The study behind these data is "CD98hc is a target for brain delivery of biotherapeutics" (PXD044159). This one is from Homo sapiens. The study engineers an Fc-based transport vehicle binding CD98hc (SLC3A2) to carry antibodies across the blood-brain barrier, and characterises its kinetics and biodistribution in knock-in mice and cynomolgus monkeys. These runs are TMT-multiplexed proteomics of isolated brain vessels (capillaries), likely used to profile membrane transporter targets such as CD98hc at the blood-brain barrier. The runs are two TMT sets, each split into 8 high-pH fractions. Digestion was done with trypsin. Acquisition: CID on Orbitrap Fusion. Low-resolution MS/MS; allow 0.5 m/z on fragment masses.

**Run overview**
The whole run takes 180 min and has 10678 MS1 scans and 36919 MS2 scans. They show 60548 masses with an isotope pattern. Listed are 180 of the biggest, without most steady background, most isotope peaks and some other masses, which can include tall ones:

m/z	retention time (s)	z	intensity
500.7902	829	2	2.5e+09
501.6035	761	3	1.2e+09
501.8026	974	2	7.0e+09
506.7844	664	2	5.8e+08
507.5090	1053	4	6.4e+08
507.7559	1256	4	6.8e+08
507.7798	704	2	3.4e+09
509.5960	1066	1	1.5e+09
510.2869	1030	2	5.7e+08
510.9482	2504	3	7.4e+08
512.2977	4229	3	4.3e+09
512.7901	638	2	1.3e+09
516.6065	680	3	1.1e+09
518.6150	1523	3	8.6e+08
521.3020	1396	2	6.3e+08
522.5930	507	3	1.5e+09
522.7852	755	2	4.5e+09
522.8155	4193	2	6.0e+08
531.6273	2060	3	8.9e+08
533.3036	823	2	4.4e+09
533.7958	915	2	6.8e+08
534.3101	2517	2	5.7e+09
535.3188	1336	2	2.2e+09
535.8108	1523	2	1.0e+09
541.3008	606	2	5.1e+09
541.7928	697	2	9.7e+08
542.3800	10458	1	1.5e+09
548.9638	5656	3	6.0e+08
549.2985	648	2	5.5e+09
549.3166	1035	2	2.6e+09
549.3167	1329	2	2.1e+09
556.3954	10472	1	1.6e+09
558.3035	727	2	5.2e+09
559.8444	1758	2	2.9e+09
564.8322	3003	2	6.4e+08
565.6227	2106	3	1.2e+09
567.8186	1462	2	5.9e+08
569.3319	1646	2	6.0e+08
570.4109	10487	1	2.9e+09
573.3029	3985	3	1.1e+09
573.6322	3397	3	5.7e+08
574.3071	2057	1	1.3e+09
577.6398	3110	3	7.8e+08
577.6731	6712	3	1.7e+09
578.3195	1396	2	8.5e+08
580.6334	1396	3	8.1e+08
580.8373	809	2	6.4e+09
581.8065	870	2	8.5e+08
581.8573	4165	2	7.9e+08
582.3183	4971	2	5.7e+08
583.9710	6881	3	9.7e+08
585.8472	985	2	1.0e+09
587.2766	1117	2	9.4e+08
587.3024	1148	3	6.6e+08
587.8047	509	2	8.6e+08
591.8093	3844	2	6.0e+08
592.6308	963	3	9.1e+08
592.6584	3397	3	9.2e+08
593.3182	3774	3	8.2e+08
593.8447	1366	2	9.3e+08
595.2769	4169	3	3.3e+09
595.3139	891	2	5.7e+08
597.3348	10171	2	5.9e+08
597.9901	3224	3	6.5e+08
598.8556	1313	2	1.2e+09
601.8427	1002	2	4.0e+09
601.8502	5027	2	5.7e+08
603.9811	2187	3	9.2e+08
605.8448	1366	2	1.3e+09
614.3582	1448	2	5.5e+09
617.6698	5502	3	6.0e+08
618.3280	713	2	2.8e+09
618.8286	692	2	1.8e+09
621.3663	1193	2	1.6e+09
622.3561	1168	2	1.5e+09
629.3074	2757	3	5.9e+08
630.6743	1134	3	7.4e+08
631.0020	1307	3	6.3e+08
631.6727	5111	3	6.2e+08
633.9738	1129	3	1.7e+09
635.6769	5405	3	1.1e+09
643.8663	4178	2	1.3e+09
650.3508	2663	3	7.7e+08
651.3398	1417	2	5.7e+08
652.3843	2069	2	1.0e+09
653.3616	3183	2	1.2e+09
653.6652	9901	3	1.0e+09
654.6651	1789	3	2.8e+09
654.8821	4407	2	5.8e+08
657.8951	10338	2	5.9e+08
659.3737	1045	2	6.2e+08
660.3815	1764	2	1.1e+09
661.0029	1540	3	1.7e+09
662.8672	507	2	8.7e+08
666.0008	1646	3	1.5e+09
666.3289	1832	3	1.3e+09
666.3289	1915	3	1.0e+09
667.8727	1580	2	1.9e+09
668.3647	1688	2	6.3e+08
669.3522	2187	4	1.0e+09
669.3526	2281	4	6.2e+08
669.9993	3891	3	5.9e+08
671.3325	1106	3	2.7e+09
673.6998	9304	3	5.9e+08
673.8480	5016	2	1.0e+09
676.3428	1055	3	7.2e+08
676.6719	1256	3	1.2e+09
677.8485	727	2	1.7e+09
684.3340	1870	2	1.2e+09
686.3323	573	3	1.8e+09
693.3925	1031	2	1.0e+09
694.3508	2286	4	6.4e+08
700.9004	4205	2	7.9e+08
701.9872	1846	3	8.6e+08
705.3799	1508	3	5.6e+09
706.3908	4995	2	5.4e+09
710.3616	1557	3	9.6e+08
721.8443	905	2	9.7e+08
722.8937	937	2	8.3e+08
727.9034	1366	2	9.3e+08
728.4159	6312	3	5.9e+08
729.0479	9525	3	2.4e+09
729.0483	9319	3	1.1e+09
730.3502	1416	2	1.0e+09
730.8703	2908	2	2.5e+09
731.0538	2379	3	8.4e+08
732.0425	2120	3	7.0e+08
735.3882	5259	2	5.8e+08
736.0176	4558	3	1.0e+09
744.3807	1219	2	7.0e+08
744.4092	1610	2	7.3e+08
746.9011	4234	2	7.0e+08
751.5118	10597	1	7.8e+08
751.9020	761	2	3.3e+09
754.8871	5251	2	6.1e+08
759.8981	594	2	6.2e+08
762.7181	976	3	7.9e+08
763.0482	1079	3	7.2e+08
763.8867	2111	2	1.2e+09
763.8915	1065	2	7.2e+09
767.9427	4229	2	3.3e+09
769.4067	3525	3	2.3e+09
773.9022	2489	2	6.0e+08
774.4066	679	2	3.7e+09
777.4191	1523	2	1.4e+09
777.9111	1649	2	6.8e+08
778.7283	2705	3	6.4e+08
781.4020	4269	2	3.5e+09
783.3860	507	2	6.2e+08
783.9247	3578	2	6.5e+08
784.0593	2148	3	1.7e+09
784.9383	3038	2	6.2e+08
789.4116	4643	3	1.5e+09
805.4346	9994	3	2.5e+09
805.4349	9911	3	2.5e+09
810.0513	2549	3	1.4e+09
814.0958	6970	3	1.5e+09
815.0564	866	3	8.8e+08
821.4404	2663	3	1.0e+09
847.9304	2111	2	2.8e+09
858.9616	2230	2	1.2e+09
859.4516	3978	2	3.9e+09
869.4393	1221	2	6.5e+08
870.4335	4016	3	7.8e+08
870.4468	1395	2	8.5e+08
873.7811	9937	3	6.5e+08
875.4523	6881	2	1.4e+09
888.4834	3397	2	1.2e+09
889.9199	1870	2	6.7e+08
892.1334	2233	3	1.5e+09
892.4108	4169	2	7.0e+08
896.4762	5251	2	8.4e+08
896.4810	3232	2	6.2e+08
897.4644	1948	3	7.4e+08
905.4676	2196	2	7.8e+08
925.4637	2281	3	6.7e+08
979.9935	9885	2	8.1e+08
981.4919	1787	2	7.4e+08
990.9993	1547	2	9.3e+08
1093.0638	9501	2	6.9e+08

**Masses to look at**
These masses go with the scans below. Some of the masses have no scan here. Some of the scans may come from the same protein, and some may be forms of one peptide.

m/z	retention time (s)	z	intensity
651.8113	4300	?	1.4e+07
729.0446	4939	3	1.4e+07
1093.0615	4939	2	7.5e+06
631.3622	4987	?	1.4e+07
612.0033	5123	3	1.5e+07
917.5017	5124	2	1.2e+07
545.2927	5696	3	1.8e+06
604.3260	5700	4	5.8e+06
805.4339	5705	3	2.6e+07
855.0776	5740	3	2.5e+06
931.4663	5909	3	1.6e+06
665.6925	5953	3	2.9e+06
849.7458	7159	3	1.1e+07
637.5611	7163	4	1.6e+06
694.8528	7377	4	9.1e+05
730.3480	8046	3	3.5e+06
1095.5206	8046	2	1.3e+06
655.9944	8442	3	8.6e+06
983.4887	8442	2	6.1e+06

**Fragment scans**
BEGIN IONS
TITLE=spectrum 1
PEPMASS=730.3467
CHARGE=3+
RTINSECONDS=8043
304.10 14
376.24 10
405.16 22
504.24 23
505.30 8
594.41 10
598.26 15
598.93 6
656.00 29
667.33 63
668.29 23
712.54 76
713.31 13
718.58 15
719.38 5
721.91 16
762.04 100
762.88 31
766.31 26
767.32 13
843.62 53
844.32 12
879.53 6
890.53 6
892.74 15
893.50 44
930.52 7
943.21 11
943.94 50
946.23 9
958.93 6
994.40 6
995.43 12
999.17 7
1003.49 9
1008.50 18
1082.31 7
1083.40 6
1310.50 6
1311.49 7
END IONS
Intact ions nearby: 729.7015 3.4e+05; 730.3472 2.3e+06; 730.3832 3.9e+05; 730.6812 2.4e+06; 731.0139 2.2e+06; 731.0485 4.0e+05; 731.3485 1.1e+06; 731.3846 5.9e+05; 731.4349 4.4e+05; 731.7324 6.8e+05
Assignments:
304.10,y2
405.16,y3
504.24,y4
667.33,y5
766.31,y6
879.53,y7
994.40,y8
1082.31,b7
598.26,b8²⁺
1310.50,b9
656.00,b9²⁺
712.54,b10²⁺
762.04,b11²⁺
843.62,b12²⁺
892.74,b13²⁺
943.94,b14²⁺
999.17,b15-H2O²⁺
505.30,y4 iso1
668.29,y5 iso1
767.32,y6 iso1
Likeliest peptide: (+229.16)-TMEDSC(+57.02)ELDLVYVTER, 0.99
Protein: Tensin-1 (TNS1, Q9HBL0)

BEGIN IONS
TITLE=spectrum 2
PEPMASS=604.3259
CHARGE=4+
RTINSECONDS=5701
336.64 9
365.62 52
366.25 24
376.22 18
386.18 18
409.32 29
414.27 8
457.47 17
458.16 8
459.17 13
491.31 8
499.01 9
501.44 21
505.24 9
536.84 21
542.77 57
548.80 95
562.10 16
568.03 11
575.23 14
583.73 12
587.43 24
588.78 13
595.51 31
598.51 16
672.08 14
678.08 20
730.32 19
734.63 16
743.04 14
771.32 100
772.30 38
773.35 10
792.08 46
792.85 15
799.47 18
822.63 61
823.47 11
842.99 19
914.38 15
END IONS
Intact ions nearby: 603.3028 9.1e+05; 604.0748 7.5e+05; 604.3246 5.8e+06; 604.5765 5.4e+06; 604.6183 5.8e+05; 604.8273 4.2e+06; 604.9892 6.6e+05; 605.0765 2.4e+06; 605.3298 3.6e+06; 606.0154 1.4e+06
Assignments:
376.22,y1
505.24,y2
730.32,y4
365.62,y4²⁺
409.32,y5²⁺
501.44,y7²⁺
536.84,y8²⁺
587.43,y9²⁺
822.63,y15²⁺
575.23,b3
771.32,b5
743.04,b14²⁺
842.99,b16²⁺
672.08,b12²⁺ or b4
799.47,b15²⁺ or y5-H2O
772.30,b5 iso1
Likeliest peptide: (+229.16)-TDEPVPGASSATAALSPQEK(+229.16), 0.99
Protein: Tensin-1 (TNS1, Q9HBL0)

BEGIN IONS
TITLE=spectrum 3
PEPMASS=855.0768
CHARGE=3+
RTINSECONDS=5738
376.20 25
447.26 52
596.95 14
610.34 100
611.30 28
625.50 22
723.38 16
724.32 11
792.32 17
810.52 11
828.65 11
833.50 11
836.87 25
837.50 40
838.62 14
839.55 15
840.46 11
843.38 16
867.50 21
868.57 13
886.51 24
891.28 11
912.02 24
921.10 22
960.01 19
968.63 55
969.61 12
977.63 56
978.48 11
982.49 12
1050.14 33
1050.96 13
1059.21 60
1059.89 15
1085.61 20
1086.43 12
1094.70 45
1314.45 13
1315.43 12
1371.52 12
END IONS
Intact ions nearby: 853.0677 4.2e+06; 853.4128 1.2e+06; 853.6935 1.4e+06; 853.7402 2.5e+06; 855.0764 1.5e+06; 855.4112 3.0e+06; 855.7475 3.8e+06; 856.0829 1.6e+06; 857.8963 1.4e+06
Assignments:
376.20,y1
447.26,y2
610.34,y3
723.38,y4
810.52,y5
867.50,y6
982.49,y7
596.95,y9²⁺
625.50,y10²⁺
836.87,y14²⁺
886.51,y15²⁺
792.32,b7
891.28,b8
1314.45,b12
1371.52,b13
921.10,b18²⁺
977.63,b19²⁺
1059.21,b20²⁺
1094.70,b21²⁺
912.02,b18-H2O²⁺
968.63,b19-H2O²⁺
1050.14,b20-H2O²⁺
1085.61,b21-H2O²⁺
611.30,y3 iso1
868.57,y6 iso1
1315.43,b12 iso1
Likeliest peptide: DDGM(+15.99)EEVVGHTQGPLDGSLYAK(+229.16), 0.99
Protein: Tensin-1 (TNS1, Q9HBL0)

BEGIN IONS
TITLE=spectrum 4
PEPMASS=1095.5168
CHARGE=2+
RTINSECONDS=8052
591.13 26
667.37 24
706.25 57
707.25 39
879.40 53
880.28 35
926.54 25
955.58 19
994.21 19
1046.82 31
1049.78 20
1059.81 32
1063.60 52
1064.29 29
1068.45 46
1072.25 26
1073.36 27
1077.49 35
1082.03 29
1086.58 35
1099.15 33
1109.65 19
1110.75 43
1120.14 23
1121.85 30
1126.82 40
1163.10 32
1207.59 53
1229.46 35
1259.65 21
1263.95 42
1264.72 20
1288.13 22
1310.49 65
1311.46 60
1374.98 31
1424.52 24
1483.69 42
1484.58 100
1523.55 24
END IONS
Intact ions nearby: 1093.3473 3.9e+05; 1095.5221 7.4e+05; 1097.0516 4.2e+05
Assignments: no ion series assigned
Likeliest peptide: not identified

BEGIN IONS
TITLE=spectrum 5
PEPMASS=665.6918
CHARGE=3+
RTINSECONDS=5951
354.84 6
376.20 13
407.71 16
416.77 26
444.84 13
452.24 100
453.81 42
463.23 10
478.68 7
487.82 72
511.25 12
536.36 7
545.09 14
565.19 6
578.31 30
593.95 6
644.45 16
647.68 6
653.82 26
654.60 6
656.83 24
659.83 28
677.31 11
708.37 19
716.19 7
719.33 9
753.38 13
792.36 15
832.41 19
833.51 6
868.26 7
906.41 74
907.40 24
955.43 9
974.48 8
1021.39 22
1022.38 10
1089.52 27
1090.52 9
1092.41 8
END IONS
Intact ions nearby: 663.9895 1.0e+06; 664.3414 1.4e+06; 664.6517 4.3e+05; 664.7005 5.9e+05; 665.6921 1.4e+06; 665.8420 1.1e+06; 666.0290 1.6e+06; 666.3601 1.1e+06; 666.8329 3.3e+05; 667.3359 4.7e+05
Assignments:
708.37,y7
354.84,y7²⁺
906.41,y9
453.81,y9²⁺
1021.39,y10
511.25,y10²⁺
1092.41,y11
719.33,b5
832.41,b6
416.77,b6²⁺
974.48,b8
487.82,b8²⁺
1089.52,b9
593.95,b10²⁺
644.45,b11²⁺
444.84,y9-H2O²⁺
536.36,b9-H2O²⁺
452.24,b7²⁺ or y4-NH3
659.83,precursor-H2O³⁺
833.51,b6 iso1
907.40,y9 iso1
1022.38,y10 iso1
1090.52,b9 iso1
Likeliest peptide: (+229.16)-ATSETLAADPTPAATIVH, 0.90
Protein: Tensin-1 (TNS1, Q9HBL0)

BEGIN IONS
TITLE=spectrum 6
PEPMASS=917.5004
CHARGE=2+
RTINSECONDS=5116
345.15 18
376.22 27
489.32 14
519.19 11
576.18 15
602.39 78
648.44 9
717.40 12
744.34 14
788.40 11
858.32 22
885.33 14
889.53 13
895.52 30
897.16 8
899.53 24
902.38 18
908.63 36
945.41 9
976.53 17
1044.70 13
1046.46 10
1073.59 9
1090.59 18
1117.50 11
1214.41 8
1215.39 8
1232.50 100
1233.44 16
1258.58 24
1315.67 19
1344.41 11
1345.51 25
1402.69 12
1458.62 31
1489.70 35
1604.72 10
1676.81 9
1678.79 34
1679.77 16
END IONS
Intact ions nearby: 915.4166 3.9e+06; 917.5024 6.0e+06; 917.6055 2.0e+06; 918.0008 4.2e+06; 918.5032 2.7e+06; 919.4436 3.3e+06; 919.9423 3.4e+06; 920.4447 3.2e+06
Assignments:
376.22,y1
489.32,y2
602.39,y3
717.40,y4
788.40,y5
889.53,y6
976.53,y7
1090.59,y8
1258.58,y10
1315.67,y11
1402.69,y12
1489.70,y13
345.15,b1
519.19,b3
576.18,b4
744.34,b6
858.32,b7
945.41,b8
1046.46,b9
1117.50,b10
1232.50,b11
1345.51,b12
1458.62,b13
1073.59,y8-NH3
1214.41,b11-H2O
908.63,precursor-H2O²⁺
1233.44,b11 iso1
Likeliest peptide: (+229.16)-DSSGPANSTADLLK(+229.16), 0.99
Protein: Tensin-1 (TNS1, Q9HBL0)

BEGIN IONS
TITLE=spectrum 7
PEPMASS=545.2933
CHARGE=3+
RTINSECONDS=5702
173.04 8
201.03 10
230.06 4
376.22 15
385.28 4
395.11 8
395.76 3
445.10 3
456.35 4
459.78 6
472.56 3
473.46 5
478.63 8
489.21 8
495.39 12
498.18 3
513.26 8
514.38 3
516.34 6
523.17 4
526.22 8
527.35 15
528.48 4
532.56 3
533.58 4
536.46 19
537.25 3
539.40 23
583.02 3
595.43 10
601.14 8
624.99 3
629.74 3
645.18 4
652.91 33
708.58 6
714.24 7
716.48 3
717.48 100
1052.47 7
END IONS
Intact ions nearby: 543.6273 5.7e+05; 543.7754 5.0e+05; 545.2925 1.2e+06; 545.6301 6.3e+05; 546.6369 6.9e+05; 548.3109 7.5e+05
Assignments:
376.22,y1
513.26,y2
395.11,y4²⁺
459.78,y5²⁺
495.39,y6²⁺
595.43,y8²⁺
652.91,y9²⁺
717.48,y10²⁺
478.63,y10³⁺
201.03,b2
445.10,b4
645.18,b6
629.74,b11²⁺
526.22,b5-H2O
173.04,a2
539.40,precursor-H2O³⁺
514.38,y2 iso1
Likeliest peptide: SLEDVTAEYIHK(+229.16), 0.99
Protein: Ankycorbin (RAI14, Q9P0K7)

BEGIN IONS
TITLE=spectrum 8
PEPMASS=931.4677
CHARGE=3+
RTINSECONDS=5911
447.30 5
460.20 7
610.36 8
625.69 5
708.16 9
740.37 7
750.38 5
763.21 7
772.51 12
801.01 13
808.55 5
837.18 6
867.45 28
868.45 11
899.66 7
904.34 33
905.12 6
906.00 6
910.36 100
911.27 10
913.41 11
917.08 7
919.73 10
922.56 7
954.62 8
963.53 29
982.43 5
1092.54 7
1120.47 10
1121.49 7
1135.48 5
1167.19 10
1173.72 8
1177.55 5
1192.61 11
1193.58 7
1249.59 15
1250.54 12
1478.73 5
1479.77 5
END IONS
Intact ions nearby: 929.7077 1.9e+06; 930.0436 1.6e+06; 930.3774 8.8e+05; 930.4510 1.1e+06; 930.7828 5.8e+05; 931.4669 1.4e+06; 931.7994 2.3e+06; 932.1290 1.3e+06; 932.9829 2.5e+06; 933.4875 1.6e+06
Against scan 3, this peptide measures about 229.17 Da heavier. Recurring here: scan 3's y2, y3, y6, y7 and y14²⁺. Shifted by that mass, divided by the ion's charge: scan 3's b8 to 1120.47, b20²⁺ to 1173.72, y10²⁺ to 740.37 (y12²⁺ here).
Assignments:
447.30,y2
610.36,y3
867.45,y6
982.43,y7
1192.61,y9
1249.59,y10
1478.73,y12
740.37,y12²⁺
808.55,y13²⁺
837.18,y14²⁺
1167.19,y20²⁺
460.20,b2
1120.47,b8
1177.55,b9
708.16,b11²⁺
772.51,b12²⁺
801.01,b13²⁺
963.53,b16²⁺
1173.72,b20²⁺
904.34,b6-H2O
868.45,y6 iso1
1121.49,b8 iso1
1193.58,y9 iso1
1250.54,y10 iso1
1479.77,y12 iso1
Likeliest peptide: (+229.16)-DDGM(+15.99)EEVVGHTQGPLDGSLYAK(+229.16), 0.99
Protein: Tensin-1 (TNS1, Q9HBL0)

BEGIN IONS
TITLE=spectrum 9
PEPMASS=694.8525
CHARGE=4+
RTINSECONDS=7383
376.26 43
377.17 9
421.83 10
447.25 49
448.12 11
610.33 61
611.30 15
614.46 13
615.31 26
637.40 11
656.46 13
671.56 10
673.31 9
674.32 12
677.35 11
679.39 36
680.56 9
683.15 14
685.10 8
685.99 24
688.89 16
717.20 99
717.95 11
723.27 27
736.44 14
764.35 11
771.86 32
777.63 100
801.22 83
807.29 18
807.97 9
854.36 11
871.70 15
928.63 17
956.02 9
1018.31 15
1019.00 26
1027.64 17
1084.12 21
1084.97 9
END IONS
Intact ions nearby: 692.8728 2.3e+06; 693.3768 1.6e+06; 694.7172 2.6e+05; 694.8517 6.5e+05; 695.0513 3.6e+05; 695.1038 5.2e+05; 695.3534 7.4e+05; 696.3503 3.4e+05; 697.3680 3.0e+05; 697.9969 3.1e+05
Against scan 8, the neutral mass is about 16.00 Da lighter. Shared peaks include that scan's y2 and y3. Moved by the same mass, divided by the ion's charge: that scan's b12²⁺ to 764.35.
Assignments:
376.26,y1
447.25,y2
610.33,y3
764.35,b12²⁺
1027.64,b18²⁺
1084.12,b19²⁺
377.17,y1 iso1
448.12,y2 iso1
611.30,y3 iso1
Likeliest peptide: (+229.16)-DDGMEEVVGHTQGPLDGSLYAK(+229.16), 0.90
Protein: Tensin-1 (TNS1, Q9HBL0)

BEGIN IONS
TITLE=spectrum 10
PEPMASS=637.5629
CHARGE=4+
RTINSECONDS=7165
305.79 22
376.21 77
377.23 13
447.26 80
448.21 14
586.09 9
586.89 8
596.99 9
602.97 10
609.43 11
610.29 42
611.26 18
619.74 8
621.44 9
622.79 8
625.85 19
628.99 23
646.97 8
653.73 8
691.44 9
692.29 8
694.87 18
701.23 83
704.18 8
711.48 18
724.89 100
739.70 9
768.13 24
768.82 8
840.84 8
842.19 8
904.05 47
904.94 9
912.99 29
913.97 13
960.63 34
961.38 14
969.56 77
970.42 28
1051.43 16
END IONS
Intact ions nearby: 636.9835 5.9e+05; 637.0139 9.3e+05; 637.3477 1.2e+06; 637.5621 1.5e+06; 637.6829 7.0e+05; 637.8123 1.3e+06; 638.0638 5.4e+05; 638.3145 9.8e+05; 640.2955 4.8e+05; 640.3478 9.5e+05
Relative to scan 9, the neutral mass is about 229.16 Da lighter. Shared peaks include that scan's y1, y2 and y3. Moved by the same mass, divided by the ion's charge: that scan's b18²⁺ to 912.99, b19²⁺ to 969.56.
Assignments:
376.21,y1
447.26,y2
610.29,y3
305.79,y3²⁺
596.99,y9²⁺
739.70,y12²⁺
586.09,b11²⁺
840.84,b16²⁺
912.99,b18²⁺
969.56,b19²⁺
904.05,b18-H2O²⁺
960.63,b19-H2O²⁺
1051.43,b10-H2O or b20²⁺
377.23,y1 iso1
448.21,y2 iso1
611.26,y3 iso1
Likeliest peptide: DDGMEEVVGHTQGPLDGSLYAK(+229.16), 0.90
Protein: Tensin-1 (TNS1, Q9HBL0)

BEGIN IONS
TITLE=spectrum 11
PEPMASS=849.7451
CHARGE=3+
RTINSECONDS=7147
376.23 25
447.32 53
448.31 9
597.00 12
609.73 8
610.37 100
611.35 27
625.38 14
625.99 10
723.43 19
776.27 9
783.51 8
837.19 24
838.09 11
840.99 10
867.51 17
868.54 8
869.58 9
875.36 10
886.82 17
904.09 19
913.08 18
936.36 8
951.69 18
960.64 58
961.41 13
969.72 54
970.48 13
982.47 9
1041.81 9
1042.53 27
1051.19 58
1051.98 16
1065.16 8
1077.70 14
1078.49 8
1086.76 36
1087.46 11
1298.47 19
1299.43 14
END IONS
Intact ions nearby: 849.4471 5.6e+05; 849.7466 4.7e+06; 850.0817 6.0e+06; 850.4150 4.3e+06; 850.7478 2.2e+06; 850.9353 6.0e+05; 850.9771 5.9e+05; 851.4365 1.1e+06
Same neutral mass as scan 10, in a different charge state and at about the same time. Shared peaks include that scan's b16²⁺, b18²⁺, b19²⁺, y1, y2, y3 and y9²⁺.
Assignments:
376.23,y1
447.32,y2
610.37,y3
723.43,y4
867.51,y6
982.47,y7
597.00,y9²⁺
625.38,y10²⁺
837.19,y14²⁺
886.82,y15²⁺
936.36,y16²⁺
1065.16,y18²⁺
776.27,b7
875.36,b8
1298.47,b12
783.51,b15²⁺
840.99,b16²⁺
869.58,b17²⁺
913.08,b18²⁺
969.72,b19²⁺
1051.19,b20²⁺
1086.76,b21²⁺
904.09,b18-H2O²⁺
960.64,b19-H2O²⁺
448.31,y2 iso1
611.35,y3 iso1
868.54,y6 iso1
1299.43,b12 iso1
Likeliest peptide: DDGMEEVVGHTQGPLDGSLYAK(+229.16), 0.99
Protein: Tensin-1 (TNS1, Q9HBL0)

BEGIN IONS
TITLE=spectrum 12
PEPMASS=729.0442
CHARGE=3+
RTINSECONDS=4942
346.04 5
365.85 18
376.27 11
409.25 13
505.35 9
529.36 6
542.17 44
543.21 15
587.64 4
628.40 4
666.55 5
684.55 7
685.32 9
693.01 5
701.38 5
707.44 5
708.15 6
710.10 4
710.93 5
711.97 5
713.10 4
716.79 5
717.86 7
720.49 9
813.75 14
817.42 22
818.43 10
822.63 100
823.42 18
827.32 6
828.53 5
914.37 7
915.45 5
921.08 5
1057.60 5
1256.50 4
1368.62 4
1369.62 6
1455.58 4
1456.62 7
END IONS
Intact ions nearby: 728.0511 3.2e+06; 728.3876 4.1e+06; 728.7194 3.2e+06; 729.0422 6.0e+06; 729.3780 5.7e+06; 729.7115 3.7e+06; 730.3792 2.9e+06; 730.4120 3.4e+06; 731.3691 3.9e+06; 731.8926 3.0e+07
Against scan 2, this peptide measures about 229.16 Da lighter. Recurring here: scan 2's y1, y2, y4²⁺, y5²⁺ and y15²⁺. Shifted by that mass, divided by the ion's charge: scan 2's b3 to 346.04, b5 to 542.17, b14²⁺ to 628.40.
Assignments:
376.27,y1
505.35,y2
365.85,y4²⁺
817.42,y5
409.25,y5²⁺
666.55,y11²⁺
710.10,y12²⁺
822.63,y15²⁺
346.04,b3
542.17,b5
628.40,b14²⁺
1368.62,b15
685.32,b15²⁺
1455.58,b16
813.75,y15-H2O²⁺ or y15-NH3²⁺
543.21,b5 iso1
818.43,y5 iso1
Likeliest peptide: TDEPVPGASSATAALSPQEK(+229.16), 0.90
Protein: Tensin-1 (TNS1, Q9HBL0)

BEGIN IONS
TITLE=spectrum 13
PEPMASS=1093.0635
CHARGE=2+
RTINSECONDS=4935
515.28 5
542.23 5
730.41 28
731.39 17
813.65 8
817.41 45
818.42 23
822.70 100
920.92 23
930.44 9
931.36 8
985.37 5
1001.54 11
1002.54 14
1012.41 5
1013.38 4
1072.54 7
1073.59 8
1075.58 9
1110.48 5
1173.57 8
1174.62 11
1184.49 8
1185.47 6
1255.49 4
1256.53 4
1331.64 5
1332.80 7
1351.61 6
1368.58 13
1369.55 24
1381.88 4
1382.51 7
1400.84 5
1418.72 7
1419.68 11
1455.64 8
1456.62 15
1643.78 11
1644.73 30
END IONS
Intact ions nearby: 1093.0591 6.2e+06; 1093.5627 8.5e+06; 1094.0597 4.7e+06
The same neutral mass as scan 12, at another charge and at about the same time. Recurring here: scan 12's b5, b15, b16, y5 and y15²⁺.
Assignments:
730.41,y4
817.41,y5
930.44,y6
1001.54,y7
1072.54,y8
1173.57,y9
1331.64,y11
1418.72,y12
1643.78,y15
822.70,y15²⁺
920.92,y17²⁺
542.23,b5
1012.41,b11
1184.49,b13
1255.49,b14
1368.58,b15
1455.64,b16
1400.84,y12-H2O
1351.61,b15-NH3
731.39,y4 iso1
818.42,y5 iso1
1185.47,b13 iso1
Likeliest peptide: TDEPVPGASSATAALSPQEK(+229.16), 0.99
Protein: Tensin-1 (TNS1, Q9HBL0)

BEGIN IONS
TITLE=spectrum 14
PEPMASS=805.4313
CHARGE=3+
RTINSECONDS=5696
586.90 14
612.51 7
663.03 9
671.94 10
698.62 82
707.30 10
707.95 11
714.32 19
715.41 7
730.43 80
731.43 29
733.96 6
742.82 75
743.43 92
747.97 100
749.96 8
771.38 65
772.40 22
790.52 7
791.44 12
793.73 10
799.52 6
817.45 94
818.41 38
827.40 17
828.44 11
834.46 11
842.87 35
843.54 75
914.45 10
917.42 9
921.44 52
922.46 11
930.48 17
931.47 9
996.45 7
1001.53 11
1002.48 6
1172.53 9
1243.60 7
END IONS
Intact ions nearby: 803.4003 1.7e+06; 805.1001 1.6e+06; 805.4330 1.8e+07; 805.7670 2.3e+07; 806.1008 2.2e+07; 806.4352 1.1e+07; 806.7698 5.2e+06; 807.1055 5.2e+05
The same neutral mass as scan 2, at another charge and at about the same time. The peaks in common include that scan's b5, b14²⁺, b16²⁺ and y4.
Assignments:
730.43,y4
817.45,y5
930.48,y6
1001.53,y7
771.38,b5
996.45,b8
671.94,b12²⁺
707.30,b13²⁺
742.82,b14²⁺
842.87,b16²⁺
612.51,b11-H2O²⁺
663.03,b12-H2O²⁺
698.62,b13-H2O²⁺
733.96,b14-H2O²⁺
790.52,b15-H2O²⁺
731.43,y4 iso1
772.40,b5 iso1
818.41,y5 iso1
931.47,y6 iso1
1002.48,y7 iso1
Likeliest peptide: (+229.16)-TDEPVPGASSATAALSPQEK(+229.16), 0.90
Protein: Tensin-1 (TNS1, Q9HBL0)

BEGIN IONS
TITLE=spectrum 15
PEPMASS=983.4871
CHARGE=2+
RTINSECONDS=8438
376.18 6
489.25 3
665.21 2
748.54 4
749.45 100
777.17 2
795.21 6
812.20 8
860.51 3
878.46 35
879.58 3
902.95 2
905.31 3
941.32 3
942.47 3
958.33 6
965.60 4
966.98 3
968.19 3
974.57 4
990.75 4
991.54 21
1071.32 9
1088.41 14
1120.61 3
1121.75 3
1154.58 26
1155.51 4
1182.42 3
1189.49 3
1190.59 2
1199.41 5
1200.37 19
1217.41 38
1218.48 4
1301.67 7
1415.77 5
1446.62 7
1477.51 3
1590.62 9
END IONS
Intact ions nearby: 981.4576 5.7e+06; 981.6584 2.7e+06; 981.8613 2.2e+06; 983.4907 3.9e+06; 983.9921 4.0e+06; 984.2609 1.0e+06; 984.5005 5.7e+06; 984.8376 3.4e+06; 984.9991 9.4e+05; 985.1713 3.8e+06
Assignments:
376.18,y1
489.25,y2
749.45,y4
878.46,y5
991.54,y6
1154.58,y7
1301.67,y8
1415.77,y9
665.21,b5
812.20,b6
1088.41,b8
1217.41,b9
1477.51,b11
1590.62,b12
860.51,y5-H2O
795.21,b6-NH3
958.33,b7-NH3
1071.32,b8-NH3
1199.41,b9-H2O
1200.37,b9-NH3
1189.49,a9
879.58,y5 iso1
1155.51,y7 iso1
1218.48,b9 iso1
Likeliest peptide: YEEENFYLEPYLK(+229.16), 0.99
Protein: Cytochrome b-c1 complex subunit 7 (UQCRB, P14927)

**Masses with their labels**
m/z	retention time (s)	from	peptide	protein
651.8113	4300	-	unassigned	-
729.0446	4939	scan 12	TDEPVPGASSATAALSPQEK(+229.16)	TNS1
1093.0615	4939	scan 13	TDEPVPGASSATAALSPQEK(+229.16)	TNS1
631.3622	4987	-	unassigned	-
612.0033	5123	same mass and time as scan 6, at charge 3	(+229.16)-DSSGPANSTADLLK(+229.16)	TNS1
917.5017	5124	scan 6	(+229.16)-DSSGPANSTADLLK(+229.16)	TNS1
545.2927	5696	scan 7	SLEDVTAEYIHK(+229.16)	RAI14
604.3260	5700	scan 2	(+229.16)-TDEPVPGASSATAALSPQEK(+229.16)	TNS1
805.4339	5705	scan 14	(+229.16)-TDEPVPGASSATAALSPQEK(+229.16)	TNS1
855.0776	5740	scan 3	DDGM(+15.99)EEVVGHTQGPLDGSLYAK(+229.16)	TNS1
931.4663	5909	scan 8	(+229.16)-DDGM(+15.99)EEVVGHTQGPLDGSLYAK(+229.16)	TNS1
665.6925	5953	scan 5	(+229.16)-ATSETLAADPTPAATIVH	TNS1
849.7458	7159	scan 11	DDGMEEVVGHTQGPLDGSLYAK(+229.16)	TNS1
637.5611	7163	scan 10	DDGMEEVVGHTQGPLDGSLYAK(+229.16)	TNS1
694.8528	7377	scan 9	(+229.16)-DDGMEEVVGHTQGPLDGSLYAK(+229.16)	TNS1
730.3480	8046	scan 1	(+229.16)-TMEDSC(+57.02)ELDLVYVTER	TNS1
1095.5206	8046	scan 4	unassigned	-
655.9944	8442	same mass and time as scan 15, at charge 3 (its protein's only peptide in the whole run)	YEEENFYLEPYLK(+229.16)	UQCRB (rests on one peptide)
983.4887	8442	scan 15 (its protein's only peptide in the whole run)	YEEENFYLEPYLK(+229.16)	UQCRB (rests on one peptide)

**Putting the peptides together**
- Scans 1, 2, 3, 5, 6, 8, 9, 10, 11, 12, 13 and 14: 5 peptides of Tensin-1 (TNS1, Q9HBL0). These scans cover residues 131-146, 472-493, 543-562, 1685-1698 and 1725-1742 of its 1839 residues.